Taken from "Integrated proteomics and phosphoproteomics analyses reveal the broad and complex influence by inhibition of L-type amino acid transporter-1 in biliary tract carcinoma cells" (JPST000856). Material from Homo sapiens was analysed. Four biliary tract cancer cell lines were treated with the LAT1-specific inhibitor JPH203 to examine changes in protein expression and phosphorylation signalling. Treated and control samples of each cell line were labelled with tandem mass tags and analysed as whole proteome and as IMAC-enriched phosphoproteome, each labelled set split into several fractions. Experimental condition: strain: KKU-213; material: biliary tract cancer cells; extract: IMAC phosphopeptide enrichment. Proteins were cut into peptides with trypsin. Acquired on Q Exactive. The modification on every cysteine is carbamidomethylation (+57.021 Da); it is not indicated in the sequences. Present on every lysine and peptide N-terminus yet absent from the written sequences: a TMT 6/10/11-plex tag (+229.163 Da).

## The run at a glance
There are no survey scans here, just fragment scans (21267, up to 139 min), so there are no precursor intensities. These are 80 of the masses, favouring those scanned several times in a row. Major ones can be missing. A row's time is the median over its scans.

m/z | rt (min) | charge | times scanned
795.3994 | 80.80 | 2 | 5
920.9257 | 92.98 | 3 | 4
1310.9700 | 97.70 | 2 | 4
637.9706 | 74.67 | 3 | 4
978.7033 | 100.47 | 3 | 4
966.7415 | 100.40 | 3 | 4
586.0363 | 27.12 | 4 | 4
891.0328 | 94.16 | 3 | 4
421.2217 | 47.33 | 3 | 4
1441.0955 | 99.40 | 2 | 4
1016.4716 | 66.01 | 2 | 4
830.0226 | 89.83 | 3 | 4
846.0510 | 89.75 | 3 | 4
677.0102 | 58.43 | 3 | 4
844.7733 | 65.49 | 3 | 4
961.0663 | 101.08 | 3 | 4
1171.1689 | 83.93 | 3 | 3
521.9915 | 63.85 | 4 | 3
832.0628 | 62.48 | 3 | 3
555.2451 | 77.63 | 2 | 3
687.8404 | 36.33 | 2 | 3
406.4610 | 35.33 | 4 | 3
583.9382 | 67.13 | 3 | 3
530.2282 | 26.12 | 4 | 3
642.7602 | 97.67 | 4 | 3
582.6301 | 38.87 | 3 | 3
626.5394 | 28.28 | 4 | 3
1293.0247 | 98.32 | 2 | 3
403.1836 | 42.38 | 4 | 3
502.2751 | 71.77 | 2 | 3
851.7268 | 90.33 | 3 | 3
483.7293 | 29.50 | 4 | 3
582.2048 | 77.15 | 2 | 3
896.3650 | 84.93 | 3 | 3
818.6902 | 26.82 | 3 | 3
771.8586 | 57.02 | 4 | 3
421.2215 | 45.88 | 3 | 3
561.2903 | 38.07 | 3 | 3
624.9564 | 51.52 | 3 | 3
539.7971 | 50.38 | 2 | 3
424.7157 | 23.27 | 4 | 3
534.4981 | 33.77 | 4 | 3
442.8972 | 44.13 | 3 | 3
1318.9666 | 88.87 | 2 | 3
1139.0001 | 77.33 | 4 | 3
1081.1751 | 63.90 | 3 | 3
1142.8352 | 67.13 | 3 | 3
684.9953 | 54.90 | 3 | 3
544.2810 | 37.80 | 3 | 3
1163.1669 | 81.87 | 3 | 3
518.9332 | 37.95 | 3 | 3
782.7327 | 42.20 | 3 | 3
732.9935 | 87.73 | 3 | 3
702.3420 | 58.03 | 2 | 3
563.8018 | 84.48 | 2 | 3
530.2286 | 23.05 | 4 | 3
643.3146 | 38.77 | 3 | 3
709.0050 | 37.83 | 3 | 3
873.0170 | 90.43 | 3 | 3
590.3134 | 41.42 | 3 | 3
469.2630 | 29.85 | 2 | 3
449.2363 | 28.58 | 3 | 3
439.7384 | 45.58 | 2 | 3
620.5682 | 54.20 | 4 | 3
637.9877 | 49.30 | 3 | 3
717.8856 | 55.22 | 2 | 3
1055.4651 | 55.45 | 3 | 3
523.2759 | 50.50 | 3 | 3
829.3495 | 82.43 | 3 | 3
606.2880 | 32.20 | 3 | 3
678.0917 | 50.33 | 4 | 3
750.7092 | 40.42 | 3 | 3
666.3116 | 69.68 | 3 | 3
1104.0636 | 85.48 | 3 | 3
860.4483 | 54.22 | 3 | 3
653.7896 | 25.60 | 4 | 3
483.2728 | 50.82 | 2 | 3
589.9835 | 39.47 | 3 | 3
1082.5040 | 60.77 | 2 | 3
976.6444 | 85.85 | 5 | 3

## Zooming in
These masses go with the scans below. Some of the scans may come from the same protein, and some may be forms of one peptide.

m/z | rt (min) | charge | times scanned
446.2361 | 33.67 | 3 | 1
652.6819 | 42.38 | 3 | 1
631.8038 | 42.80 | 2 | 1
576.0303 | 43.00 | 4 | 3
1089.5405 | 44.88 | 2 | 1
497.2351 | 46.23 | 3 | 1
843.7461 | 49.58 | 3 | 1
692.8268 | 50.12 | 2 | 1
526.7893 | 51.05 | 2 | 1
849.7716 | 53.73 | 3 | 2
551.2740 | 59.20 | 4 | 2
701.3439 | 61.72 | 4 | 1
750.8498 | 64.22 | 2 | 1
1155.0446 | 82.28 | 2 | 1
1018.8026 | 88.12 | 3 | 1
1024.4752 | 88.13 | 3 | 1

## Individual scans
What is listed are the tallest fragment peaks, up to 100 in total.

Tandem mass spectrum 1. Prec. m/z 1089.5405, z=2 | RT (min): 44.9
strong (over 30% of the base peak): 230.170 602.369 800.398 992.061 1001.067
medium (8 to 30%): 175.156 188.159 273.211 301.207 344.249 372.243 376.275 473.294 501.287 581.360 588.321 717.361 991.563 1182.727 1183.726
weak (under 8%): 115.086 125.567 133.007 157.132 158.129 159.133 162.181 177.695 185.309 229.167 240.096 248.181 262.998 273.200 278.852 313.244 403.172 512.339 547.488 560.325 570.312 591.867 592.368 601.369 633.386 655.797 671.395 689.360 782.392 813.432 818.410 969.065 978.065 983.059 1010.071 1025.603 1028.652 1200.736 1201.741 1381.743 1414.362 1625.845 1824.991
Best hit: AAESET[+79.9663]PGKS[+79.9663]PEK, probability 0.99
Protein: Ribosomal L1 domain-containing protein 1 (RSL1D1, O76021)
Fragment assignments: 230.170 tag ion, 273.211 a1+, 301.207 b1+, 344.249 a2+, 372.243 b2+, 376.275 y1+, 473.294 a3+, 501.287 b3+, 512.339 int(PGK), 560.325 a4+, 570.312 b4-H2O+, 588.321 b4+, 591.867 y7-H3PO4++, 592.368 y7-H3PO4++ isotope, 602.369 y3+, 671.395 y4-H3PO4+, 717.361 b5+, 800.398 b6-H3PO4+, 1028.652 y5-H3PO4+, 1182.727 y7-H3PO4+, 1183.726 y7-H3PO4+ isotope

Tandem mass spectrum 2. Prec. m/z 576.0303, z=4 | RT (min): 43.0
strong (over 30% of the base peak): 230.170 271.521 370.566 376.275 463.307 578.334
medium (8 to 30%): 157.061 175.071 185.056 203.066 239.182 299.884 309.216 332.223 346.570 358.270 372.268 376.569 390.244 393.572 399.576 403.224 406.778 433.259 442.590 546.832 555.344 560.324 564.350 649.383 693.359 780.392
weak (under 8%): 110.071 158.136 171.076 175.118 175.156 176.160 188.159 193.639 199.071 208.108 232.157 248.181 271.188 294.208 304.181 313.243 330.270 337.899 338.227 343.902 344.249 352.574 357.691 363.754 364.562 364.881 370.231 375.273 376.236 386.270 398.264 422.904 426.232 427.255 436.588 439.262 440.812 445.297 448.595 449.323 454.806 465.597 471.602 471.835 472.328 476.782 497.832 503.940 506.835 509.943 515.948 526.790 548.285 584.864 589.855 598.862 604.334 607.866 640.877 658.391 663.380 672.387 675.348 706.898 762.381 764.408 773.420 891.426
Best hit: RKS[+79.9663]LSDSES[+79.9663]DDSK, probability 0.55 or RKSLS[+79.9663]DSES[+79.9663]DDSK, probability 0.35
Protein: Chromobox protein homolog 3 (CBX3, Q13185)
Fragment assignments for the leading candidate: 193.639 b1++, 230.170 tag ion, 232.157 y2++, 304.181 b3+++, 363.754 b2-NH3++, 372.268 b2++, 376.275 y1+, 386.270 b1+, 406.778 b3-H3PO4++, 445.297 y2-H2O+, 463.307 y2+, 506.835 b5-H3PO4++, 560.324 y3-H2O+, 564.350 b6-H3PO4++, 578.334 y3+, 604.334 b6-H2O++, 607.866 b7-H3PO4++, 672.387 b8-H3PO4++, 675.348 y4-H2O+, 693.359 y4+, 762.381 y5-H3PO4+, 891.426 y6-H3PO4+

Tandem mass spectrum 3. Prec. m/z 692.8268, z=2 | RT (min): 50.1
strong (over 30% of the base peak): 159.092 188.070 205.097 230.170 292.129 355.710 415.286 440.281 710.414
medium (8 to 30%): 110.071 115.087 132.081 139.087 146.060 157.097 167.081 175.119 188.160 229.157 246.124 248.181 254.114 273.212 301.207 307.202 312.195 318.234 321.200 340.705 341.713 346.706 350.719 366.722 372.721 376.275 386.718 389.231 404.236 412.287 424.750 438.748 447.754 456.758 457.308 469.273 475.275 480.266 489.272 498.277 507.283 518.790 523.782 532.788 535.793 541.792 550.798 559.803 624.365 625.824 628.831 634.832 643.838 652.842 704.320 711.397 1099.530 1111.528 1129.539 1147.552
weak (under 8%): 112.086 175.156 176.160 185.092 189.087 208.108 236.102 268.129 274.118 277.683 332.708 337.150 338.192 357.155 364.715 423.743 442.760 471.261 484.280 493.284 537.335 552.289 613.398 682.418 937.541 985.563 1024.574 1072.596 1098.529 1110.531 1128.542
Best hit: ARPSS[+79.9663]PSTSW, probability 0.85 or ARPS[+79.9663]SPSTSW, probability 0.10
Protein: MAP7 domain-containing protein 1 (MAP7D1, Q3KQU3)
Fragment assignments for the leading candidate: 112.086 immonium R-NH3, 159.092 immonium W, 205.097 y1+, 230.170 tag ion, 273.212 a1+, 274.118 y2-H2O+, 292.129 y2+, 301.207 b1+, 355.710 b5-H3PO4++, 404.236 b6-H3PO4++, 440.281 b2-NH3+, 447.754 b7-H3PO4++, 457.308 b2+, 498.277 b8-H3PO4++, 537.335 b3-NH3+, 541.792 b9-H3PO4++, 624.365 b4-NH3+, 643.838 precursor-H3PO4++, 710.414 b5-H3PO4+

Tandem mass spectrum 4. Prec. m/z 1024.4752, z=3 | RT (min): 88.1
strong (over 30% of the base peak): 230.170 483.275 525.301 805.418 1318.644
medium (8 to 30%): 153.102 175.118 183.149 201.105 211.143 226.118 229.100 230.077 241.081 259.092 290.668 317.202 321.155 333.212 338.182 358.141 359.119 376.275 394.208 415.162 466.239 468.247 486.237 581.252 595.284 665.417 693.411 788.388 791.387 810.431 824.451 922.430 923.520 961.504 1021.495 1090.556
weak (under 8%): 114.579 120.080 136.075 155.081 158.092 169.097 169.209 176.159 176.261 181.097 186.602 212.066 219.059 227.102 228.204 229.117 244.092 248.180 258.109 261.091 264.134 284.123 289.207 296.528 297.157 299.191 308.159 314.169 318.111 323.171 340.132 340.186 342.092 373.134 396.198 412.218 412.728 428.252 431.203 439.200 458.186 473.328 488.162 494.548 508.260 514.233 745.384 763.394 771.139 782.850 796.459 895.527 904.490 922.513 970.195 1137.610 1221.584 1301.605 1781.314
Best hit: SPS[+79.9663]PLMVVDNEEEPM[+15.9949]EGVPLEQYR with an M+1 precursor, probability 0.99
Protein: INO80 complex subunit B (INO80B, Q9C086)
Fragment assignments: 136.075 immonium Y, 158.092 y1-NH3+, 175.118 y1+, 183.149 int(PL-CO), 211.143 int(PL), 227.102 int(EP), 230.077 int(DN), 230.170 tag ion, 241.081 int(EE-H2O), 244.092 int(NE), 258.109 int(EQ), 259.092 int(EE), 289.207 a1+, 314.169 int(VVD), 317.202 b1+, 321.155 y2-NH3+, 338.182 y2+, 340.186 int(PLE), 359.119 int(DNE), 373.134 int(NEE), 394.208 y6-H2O++, 458.186 int(VDNE), 466.239 y3+, 468.247 int(PLEQ), 483.275 b3-H3PO4+, 488.162 int(DNEE), 581.252 b3+, 595.284 y4+, 693.411 b5-H3PO4+, 763.394 a5+, 788.388 y6-NH3+, 791.387 b5+, 805.418 y6+, 824.451 b6-H3PO4+, 904.490 y7+, 922.430 b6+, 923.520 b7-H3PO4+, 961.504 y8+, 1021.495 b7+, 1090.556 y9+, 1137.610 b9-H3PO4+

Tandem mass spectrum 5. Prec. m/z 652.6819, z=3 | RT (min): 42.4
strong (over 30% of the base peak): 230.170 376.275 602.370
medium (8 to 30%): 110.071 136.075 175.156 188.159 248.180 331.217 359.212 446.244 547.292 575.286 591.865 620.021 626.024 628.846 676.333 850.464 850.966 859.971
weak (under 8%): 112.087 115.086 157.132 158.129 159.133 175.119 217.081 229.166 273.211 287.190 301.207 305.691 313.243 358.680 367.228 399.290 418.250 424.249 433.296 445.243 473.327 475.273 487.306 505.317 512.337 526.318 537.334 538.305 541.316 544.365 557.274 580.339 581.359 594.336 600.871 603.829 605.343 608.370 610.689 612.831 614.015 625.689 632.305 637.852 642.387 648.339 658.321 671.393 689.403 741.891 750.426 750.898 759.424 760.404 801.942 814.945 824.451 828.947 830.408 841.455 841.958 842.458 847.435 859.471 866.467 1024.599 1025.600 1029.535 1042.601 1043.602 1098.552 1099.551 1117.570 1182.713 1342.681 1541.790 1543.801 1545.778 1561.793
Best hit: ESETPGKS[+79.9663]PEK, probability 0.99
Protein: Ribosomal L1 domain-containing protein 1 (RSL1D1, O76021)
Fragment assignments: 230.170 tag ion, 331.217 a1+, 359.212 b1+, 376.275 y1+, 418.250 a2+, 446.244 b2+, 487.306 y2-H2O+, 505.317 y2+, 512.337 int(PGK), 547.292 a3+, 557.274 b3-H2O+, 575.286 b3+, 591.865 y7-H3PO4++, 594.336 b7++, 602.370 y3+, 620.021 precursor-H3PO4+++, 628.846 b8-H3PO4++, 642.387 y8-H3PO4++, 648.339 a4+, 658.321 b4-H2O+, 671.393 y4-H3PO4+, 676.333 b4+, 741.891 b10-H3PO4++, 750.426 y10-H3PO4++, 830.408 b6+, 1182.713 y7-H3PO4+

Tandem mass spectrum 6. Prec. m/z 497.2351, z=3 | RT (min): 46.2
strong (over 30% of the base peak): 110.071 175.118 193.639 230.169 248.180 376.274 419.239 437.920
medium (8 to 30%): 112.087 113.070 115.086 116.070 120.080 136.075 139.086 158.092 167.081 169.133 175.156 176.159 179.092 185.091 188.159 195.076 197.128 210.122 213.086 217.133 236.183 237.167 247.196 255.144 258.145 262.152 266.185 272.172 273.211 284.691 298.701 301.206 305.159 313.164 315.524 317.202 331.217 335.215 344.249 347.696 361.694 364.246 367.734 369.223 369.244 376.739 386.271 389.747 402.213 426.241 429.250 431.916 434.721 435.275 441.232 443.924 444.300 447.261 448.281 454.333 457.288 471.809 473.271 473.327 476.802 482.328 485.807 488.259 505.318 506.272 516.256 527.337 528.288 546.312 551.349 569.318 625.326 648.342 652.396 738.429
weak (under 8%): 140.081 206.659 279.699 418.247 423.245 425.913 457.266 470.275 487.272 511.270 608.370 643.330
Best hit: RLS[+79.9663]THS[+79.9663]PFR, probability 0.80 or RLS[+79.9663]T[+79.9663]HSPFR, probability 0.10 or RLST[+79.9663]HS[+79.9663]PFR, probability 0.05
Protein: Protein 4.1 (EPB41, P11171)
Fragment assignments for the leading candidate: 110.071 immonium H, 112.087 immonium R-NH3, 120.080 immonium F, 158.092 y1-NH3+, 175.118 y1+, 193.639 b1++, 210.122 y3++, 230.169 tag ion, 284.691 b3-H3PO4++, 305.159 y2-NH3+, 313.164 y5-H3PO4++, 335.215 b4-H3PO4++, 386.271 b1+, 402.213 y3-NH3+, 419.239 y3+, 482.328 b2-NH3+, 488.259 y4-H3PO4+, 648.342 b3-H2O+

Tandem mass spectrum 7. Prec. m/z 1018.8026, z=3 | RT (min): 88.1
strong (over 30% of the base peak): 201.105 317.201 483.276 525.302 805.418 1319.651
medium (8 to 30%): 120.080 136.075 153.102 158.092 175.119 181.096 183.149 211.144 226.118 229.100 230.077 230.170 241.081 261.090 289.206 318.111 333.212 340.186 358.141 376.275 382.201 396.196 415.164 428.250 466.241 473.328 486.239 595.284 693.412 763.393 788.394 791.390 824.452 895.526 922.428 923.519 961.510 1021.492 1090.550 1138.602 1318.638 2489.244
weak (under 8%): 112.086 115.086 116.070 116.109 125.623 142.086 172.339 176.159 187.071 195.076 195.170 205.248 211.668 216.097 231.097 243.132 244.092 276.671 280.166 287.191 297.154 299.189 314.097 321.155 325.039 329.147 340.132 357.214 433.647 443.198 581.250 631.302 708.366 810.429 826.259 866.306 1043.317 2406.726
Best hit: SPS[+79.9663]PLMVVDNEEEPMEGVPLEQYR, probability 0.98
Protein: INO80 complex subunit B (INO80B, Q9C086)
Fragment assignments: 112.086 immonium R-NH3, 136.075 immonium Y, 158.092 y1-NH3+, 175.119 y1+, 183.149 int(PL-CO), 187.071 int(EG), 201.105 int(PM-CO), 211.144 int(PL), 216.097 int(NE-CO), 229.100 int(PM), 230.077 int(DN), 230.170 tag ion, 243.132 int(LE), 244.092 int(NE), 261.090 int(ME), 289.206 a1+, 317.201 b1+, 318.111 int(MEG), 321.155 y2-NH3+, 329.147 int(VDN), 340.132 int(EPM-H2O), 340.186 int(PLE), 358.141 int(EPM), 415.164 int(PMEG), 466.241 y3+, 483.276 b3-H3PO4+, 581.250 b3+, 595.284 y4+, 693.412 b5-H3PO4+, 708.366 y5+, 763.393 a5+, 788.394 y6-NH3+, 791.390 b5+, 805.418 y6+, 824.452 b6-H3PO4+, 922.428 b6+, 923.519 b7-H3PO4+, 961.510 y8+, 1021.492 b7+, 1090.550 y9+, 1318.638 y11+, 1319.651 y11+ isotope

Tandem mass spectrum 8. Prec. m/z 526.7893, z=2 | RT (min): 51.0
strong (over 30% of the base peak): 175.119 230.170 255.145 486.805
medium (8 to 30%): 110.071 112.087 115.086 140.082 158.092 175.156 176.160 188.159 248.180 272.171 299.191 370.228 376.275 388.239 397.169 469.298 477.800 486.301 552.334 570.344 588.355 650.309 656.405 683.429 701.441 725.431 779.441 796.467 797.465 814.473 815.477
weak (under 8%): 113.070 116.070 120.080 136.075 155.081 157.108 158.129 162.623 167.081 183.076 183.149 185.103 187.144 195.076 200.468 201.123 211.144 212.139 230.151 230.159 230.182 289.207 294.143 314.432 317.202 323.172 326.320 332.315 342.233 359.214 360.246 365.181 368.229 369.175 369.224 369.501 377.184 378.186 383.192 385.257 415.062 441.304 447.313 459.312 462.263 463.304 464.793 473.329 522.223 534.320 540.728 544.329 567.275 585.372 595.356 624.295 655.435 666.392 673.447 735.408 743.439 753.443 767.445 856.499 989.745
Best hit: S[+79.9663]AVTLPR, probability 0.99
Protein: MAP7 domain-containing protein 1 (MAP7D1, Q3KQU3)
Fragment assignments: 112.087 immonium R-NH3, 157.108 y1-H2O+, 158.092 y1-NH3+, 175.119 y1+, 230.170 tag ion, 255.145 y2-NH3+, 272.171 y2+, 368.229 y3-NH3+, 369.175 a1+, 370.228 b2-H3PO4+, 385.257 y3+, 397.169 b1+, 469.298 b3-H3PO4+, 477.800 precursor-H3PO4++, 486.301 y4+, 567.275 b3+, 570.344 b4-H3PO4+, 585.372 y5+, 650.309 b4-H2O+, 656.405 y6+, 683.429 b5-H3PO4+

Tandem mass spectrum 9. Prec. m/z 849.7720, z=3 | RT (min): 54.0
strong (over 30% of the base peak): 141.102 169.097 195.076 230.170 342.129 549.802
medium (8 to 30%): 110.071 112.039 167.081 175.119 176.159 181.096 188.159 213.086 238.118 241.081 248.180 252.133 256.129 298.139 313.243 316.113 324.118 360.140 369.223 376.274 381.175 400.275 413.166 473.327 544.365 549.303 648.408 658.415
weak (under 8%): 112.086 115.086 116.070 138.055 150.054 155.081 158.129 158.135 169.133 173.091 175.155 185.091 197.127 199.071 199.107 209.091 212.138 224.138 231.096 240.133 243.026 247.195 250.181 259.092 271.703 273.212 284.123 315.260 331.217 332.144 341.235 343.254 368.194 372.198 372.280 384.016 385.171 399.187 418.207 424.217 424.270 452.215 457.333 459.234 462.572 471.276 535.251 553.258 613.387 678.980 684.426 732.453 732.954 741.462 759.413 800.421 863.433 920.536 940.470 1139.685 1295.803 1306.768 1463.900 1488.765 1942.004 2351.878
Best hit: unassigned

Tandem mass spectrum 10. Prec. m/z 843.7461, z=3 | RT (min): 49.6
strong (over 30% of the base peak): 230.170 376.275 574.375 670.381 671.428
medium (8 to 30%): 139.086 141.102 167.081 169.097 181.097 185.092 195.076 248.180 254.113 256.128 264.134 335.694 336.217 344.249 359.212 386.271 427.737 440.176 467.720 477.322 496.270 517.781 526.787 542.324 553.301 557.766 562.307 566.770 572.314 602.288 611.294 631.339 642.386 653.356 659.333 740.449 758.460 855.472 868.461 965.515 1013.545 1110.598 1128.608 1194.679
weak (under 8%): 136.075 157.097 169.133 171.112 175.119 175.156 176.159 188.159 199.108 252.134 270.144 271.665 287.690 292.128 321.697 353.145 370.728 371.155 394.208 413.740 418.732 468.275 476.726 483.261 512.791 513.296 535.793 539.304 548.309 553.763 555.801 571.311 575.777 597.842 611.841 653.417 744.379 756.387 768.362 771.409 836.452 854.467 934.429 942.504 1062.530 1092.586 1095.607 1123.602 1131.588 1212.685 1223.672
Best hit: RSS[+79.9663]QPSPTAVPASDS[+79.9663]PPTK with an M+1 precursor, probability 0.55 or RS[+79.9663]SQPSPTAVPASDS[+79.9663]PPTK with an M+1 precursor, probability 0.40
Protein: MAP7 domain-containing protein 1 (MAP7D1, Q3KQU3)
Fragment assignments for the leading candidate: 141.102 int(PA-CO), 157.097 int(PS-CO), 167.081 int(PS-H2O), 169.097 int(PA), 171.112 int(AV), 181.097 int(PT-H2O), 185.092 int(PS), 199.108 int(PT), 230.170 tag ion, 252.134 int(PTA-H2O), 256.128 int(PAS), 270.144 int(PTA), 271.665 b3-H3PO4++, 287.690 y3++, 335.694 b4-H3PO4++, 336.217 y4++, 370.728 y5-H3PO4++, 371.155 int(PASD), 376.275 y1+, 386.271 b1+, 427.737 b6-H3PO4++, 467.720 b6-H2O++, 476.726 b6++, 477.322 y2+, 526.787 b8-H3PO4++, 542.324 b3-H3PO4+, 553.301 int(PSPTAV), 555.801 y9-H3PO4++, 562.307 b9-H3PO4++, 566.770 b8-H2O++, 574.375 y3+, 575.777 b8++, 602.288 b9-H2O++, 611.294 b9++, 611.841 b10-H3PO4++, 653.417 y4-H2O+, 670.381 b4-H3PO4+, 671.428 y4+, 740.449 y5-H3PO4+, 768.362 b4+, 854.467 b6-H3PO4+, 855.472 y6-H3PO4+, 934.429 b6-H2O+, 942.504 y7-H3PO4+, 1013.545 y8-H3PO4+, 1110.598 y9-H3PO4+, 1123.602 b9-H3PO4+

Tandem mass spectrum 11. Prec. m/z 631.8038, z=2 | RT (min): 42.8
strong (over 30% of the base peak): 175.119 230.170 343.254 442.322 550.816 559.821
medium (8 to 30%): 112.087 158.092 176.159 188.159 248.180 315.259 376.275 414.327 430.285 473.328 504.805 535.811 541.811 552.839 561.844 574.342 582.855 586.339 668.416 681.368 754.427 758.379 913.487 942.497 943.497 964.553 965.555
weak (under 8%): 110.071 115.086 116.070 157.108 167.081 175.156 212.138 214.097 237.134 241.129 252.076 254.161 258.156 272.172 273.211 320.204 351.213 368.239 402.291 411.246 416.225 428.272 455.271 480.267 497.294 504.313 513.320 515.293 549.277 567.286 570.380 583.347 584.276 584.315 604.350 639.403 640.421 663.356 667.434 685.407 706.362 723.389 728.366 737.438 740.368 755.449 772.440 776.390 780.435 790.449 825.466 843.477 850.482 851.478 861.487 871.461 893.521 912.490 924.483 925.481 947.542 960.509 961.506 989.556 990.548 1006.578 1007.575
Best hit: LSSSVS[+79.9663]AM[+15.9949]R, probability 0.50 or LSS[+79.9663]SVSAM[+15.9949]R, probability 0.30 or LSSS[+79.9663]VSAM[+15.9949]R, probability 0.20
Protein: CLIP-associating protein 2 (CLASP2, O75122)
Fragment assignments for the leading candidate: 112.087 immonium R-NH3, 157.108 y1-H2O+, 158.092 y1-NH3+, 175.119 y1+, 230.170 tag ion, 258.156 y2-CH4SO+, 315.259 a1+, 343.254 b1+, 402.291 a2+, 430.285 b2+, 586.339 b4-H2O+, 604.350 b4+, 685.407 b5-H2O+, 772.440 b6-H3PO4+, 843.477 b7-H3PO4+

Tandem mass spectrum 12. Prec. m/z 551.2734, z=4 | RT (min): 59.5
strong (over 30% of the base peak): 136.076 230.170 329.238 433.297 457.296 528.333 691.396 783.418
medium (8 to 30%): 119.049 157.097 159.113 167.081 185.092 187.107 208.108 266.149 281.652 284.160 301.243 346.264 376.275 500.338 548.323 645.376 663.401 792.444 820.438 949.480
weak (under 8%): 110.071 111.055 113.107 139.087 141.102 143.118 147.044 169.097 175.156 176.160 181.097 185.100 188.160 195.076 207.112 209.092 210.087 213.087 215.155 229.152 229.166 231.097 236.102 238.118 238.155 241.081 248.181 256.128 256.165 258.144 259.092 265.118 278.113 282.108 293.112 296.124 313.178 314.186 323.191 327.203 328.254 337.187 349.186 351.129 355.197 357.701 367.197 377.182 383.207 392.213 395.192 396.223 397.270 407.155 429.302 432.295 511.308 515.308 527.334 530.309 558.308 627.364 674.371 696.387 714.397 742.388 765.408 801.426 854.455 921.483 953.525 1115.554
Best hit: VQAYEEPSVASS[+79.9663]PN[+0.9840]GK, probability 0.90
Protein: Ribonucleases P/MRP protein subunit POP1 (POP1, Q99575)
Fragment assignments: 136.076 immonium Y, 157.097 int(PS-CO), 159.113 int(SV-CO), 167.081 int(PS-H2O), 169.097 int(SV-H2O), 185.092 int(PS), 187.107 int(SV), 213.087 int(PN[+0.9840]), 230.170 tag ion, 231.097 int(EE-CO), 241.081 int(EE-H2O), 258.144 int(SVA), 259.092 int(EE), 265.118 int(YE-CO), 266.149 y3-NH3++, 284.160 int(PSV), 293.112 int(YE), 301.243 a1+, 323.191 y4++, 329.238 b1+, 355.197 int(PSVA), 357.701 y5-H3PO4++, 376.275 y1+, 429.302 a2+, 433.297 y2+, 457.296 b2+, 500.338 a3+, 511.308 b3-NH3+, 528.333 b3+, 530.309 y3-H2O+, 548.323 y3+, 627.364 y4-H2O+, 645.376 y4+, 663.401 a4+, 674.371 b4-NH3+, 691.396 b4+, 714.397 y5-H3PO4+, 792.444 a5+, 801.426 y6-H3PO4+, 820.438 b5+, 921.483 a6+, 949.480 b6+, 1115.554 b8-H2O+

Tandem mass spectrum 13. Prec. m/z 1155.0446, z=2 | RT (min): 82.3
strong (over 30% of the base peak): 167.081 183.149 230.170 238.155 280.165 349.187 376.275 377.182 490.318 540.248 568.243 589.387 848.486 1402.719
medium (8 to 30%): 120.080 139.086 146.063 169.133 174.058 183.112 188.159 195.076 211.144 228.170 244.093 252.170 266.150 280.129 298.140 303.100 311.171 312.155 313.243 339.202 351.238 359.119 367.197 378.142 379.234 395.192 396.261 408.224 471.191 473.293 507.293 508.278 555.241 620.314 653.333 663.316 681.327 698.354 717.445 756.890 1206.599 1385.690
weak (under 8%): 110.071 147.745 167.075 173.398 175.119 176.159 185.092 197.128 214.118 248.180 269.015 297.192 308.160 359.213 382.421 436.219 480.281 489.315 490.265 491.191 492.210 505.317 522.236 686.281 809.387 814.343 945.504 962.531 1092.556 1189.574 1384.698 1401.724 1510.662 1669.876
Best hit: not identified

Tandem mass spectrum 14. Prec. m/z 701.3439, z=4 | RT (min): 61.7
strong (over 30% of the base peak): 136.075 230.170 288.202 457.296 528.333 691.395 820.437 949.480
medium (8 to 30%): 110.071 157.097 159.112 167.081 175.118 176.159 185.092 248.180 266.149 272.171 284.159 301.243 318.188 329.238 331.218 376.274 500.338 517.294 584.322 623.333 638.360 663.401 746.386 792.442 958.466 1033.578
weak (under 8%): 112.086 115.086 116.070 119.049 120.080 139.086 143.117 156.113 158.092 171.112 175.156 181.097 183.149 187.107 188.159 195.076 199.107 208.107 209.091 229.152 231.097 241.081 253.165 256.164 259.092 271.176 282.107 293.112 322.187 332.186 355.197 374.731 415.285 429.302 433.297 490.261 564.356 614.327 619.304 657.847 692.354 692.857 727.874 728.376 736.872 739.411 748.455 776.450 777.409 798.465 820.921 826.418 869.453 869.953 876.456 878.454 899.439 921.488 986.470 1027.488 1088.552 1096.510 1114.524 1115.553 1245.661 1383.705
Relative to scan 12, the neutral mass is about 600.28 Da heavier. Shared peaks include that scan's b1+, b2+, b3+, b4+, b5+ and b6+. Moved by the same mass, divided by the ion's charge: that scan's y2+ to 1033.578 (y7+ here), y4+ to 1245.661 (y9+ here), y4++ to 623.333 (y9++ here).
Best hit: VQAYEEPSVAS[+79.9663]SPN[+0.9840]GKESDLR, probability 0.90
Protein: Ribonucleases P/MRP protein subunit POP1 (POP1, Q99575)
Fragment assignments: 112.086 immonium R-NH3, 136.075 immonium Y, 143.117 int(VA-CO), 157.097 int(PS-CO), 158.092 y1-NH3+, 159.112 int(SV-CO), 167.081 int(PS-H2O), 171.112 int(VA), 175.118 y1+, 185.092 int(PS), 187.107 int(SV), 230.170 tag ion, 231.097 int(EE-CO), 241.081 int(EE-H2O), 259.092 int(EE), 266.149 int(PSV-H2O), 271.176 y2-NH3+, 284.159 int(PSV), 288.202 y2+, 293.112 int(YE), 301.243 a1+, 329.238 b1+, 355.197 int(PSVA), 415.285 int(GK), 429.302 a2+, 457.296 b2+, 490.261 y4+, 500.338 a3+, 517.294 y7++, 528.333 b3+, 614.327 y9-H2O++, 619.304 y5+, 623.333 y9++, 657.847 y10-H2O++, 663.401 a4+, 691.395 b4+, 736.872 y12-H3PO4++, 792.442 a5+, 820.437 b5+, 878.454 y15-H3PO4++, 921.488 a6+, 949.480 b6+, 1033.578 y7+, 1115.553 b8-H2O+, 1245.661 y9+

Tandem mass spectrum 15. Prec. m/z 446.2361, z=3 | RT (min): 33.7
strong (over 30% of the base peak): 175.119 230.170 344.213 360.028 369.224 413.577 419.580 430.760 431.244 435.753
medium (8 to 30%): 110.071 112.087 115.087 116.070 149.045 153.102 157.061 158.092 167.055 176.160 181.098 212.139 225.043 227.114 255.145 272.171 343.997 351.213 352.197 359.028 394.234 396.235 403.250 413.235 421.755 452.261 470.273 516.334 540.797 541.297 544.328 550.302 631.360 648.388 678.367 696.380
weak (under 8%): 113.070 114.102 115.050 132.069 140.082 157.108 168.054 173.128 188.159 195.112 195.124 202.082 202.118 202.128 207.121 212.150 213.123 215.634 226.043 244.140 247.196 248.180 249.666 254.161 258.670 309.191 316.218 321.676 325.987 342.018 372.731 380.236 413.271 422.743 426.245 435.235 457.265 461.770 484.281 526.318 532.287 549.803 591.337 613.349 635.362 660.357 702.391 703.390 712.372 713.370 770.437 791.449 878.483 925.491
Best hit: NSISRT[+79.9663]PPR, probability 0.99
Protein: Katanin p80 WD40 repeat-containing subunit B1 (KATNB1, Q9BVA0)
Fragment assignments: 112.087 immonium R-NH3, 157.108 y1-H2O+, 158.092 y1-NH3+, 175.119 y1+, 195.112 int(PP), 230.170 tag ion, 244.140 int(SR), 254.161 y2-H2O+, 255.145 y2-NH3+, 272.171 y2+, 316.218 a1+, 344.213 b1+, 351.213 y3-H2O+, 352.197 y3-NH3+, 369.224 y3+, 394.234 b5++, 403.250 a2+, 413.235 b2-H2O+, 413.577 precursor-H3PO4+++, 431.244 b2+, 435.753 b6-H3PO4++, 452.261 y4-H3PO4+, 484.281 b7-H3PO4++, 516.334 a3+, 526.318 b3-H2O+, 544.328 b3+, 613.349 b4-H2O+, 631.360 b4+, 770.437 b5-NH3+

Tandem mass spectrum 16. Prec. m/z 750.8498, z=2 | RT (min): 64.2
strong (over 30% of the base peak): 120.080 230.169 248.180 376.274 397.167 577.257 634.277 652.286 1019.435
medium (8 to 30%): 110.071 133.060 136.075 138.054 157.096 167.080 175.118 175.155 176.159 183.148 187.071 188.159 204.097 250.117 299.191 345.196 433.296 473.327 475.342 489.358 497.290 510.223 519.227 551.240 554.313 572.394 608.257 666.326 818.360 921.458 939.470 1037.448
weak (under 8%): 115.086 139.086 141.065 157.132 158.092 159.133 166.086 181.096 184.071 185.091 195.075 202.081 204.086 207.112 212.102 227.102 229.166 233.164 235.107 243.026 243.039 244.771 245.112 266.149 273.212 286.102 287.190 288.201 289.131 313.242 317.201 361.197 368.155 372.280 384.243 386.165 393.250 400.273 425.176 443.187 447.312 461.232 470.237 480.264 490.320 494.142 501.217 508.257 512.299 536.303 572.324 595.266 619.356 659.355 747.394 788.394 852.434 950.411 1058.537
Best hit: S[+79.9663]PTGPSNSFLAN, probability 0.98
Protein: Splicing factor 45 (RBM17, Q96I25)
Fragment assignments: 120.080 immonium F, 133.060 y1+, 187.071 y2-NH3+, 204.097 y2+, 230.169 tag ion, 386.165 int(PSNS), 397.167 b1+, 497.290 b3-H3PO4+, 554.313 b4-H3PO4+, 577.257 b3-H2O+, 595.266 b3+, 634.277 b4-H2O+, 652.286 b4+, 818.360 b6-H2O+, 852.434 b7-H3PO4+, 939.470 b8-H3PO4+, 950.411 b7+, 1019.435 b8-H2O+, 1037.448 b8+

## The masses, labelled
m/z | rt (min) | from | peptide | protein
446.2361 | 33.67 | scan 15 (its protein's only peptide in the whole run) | NSISRT[+79.9663]PPR | KATNB1 (rests on one peptide)
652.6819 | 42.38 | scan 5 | ESETPGKS[+79.9663]PEK | RSL1D1
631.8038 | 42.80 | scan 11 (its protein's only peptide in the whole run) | LSSSVS[+79.9663]AM[+15.9949]R (site uncertain) | CLASP2 (rests on one peptide)
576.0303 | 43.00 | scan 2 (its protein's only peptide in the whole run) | RKS[+79.9663]LSDSES[+79.9663]DDSK (site uncertain) | CBX3 (rests on one peptide)
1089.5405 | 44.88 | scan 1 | AAESET[+79.9663]PGKS[+79.9663]PEK | RSL1D1
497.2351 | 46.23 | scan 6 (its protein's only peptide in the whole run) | RLS[+79.9663]THS[+79.9663]PFR (site uncertain) | EPB41 (rests on one peptide)
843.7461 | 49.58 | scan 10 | RSS[+79.9663]QPSPTAVPASDS[+79.9663]PPTK with an M+1 precursor (site uncertain) | MAP7D1
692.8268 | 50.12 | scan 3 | ARPSS[+79.9663]PSTSW (site uncertain) | MAP7D1
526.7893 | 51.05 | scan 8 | S[+79.9663]AVTLPR | MAP7D1
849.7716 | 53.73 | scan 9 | not assigned | -
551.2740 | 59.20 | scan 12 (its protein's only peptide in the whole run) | VQAYEEPSVASS[+79.9663]PN[+0.9840]GK | POP1 (rests on one peptide)
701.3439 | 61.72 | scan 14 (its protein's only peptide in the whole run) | VQAYEEPSVAS[+79.9663]SPN[+0.9840]GKESDLR | POP1 (rests on one peptide)
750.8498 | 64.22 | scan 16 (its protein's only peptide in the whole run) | S[+79.9663]PTGPSNSFLAN | RBM17 (rests on one peptide)
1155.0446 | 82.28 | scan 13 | not assigned | -
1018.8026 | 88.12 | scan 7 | SPS[+79.9663]PLMVVDNEEEPMEGVPLEQYR | INO80B
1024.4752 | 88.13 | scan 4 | SPS[+79.9663]PLMVVDNEEEPM[+15.9949]EGVPLEQYR with an M+1 precursor | INO80B

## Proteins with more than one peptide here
- Scans 1 and 5: 2 peptides of Ribosomal L1 domain-containing protein 1 (RSL1D1, O76021). These scans cover residues 418-430 of its 490 residues.
- Scans 3, 8 and 10: 3 peptides of MAP7 domain-containing protein 1 (MAP7D1, Q3KQU3). These scans cover residues 111-129, 313-319 and 465-474 of its 841 residues.
- Scans 12 and 14: 2 peptides of Ribonucleases P/MRP protein subunit POP1 (POP1, Q99575). These scans cover residues 719-739 of its 1024 residues.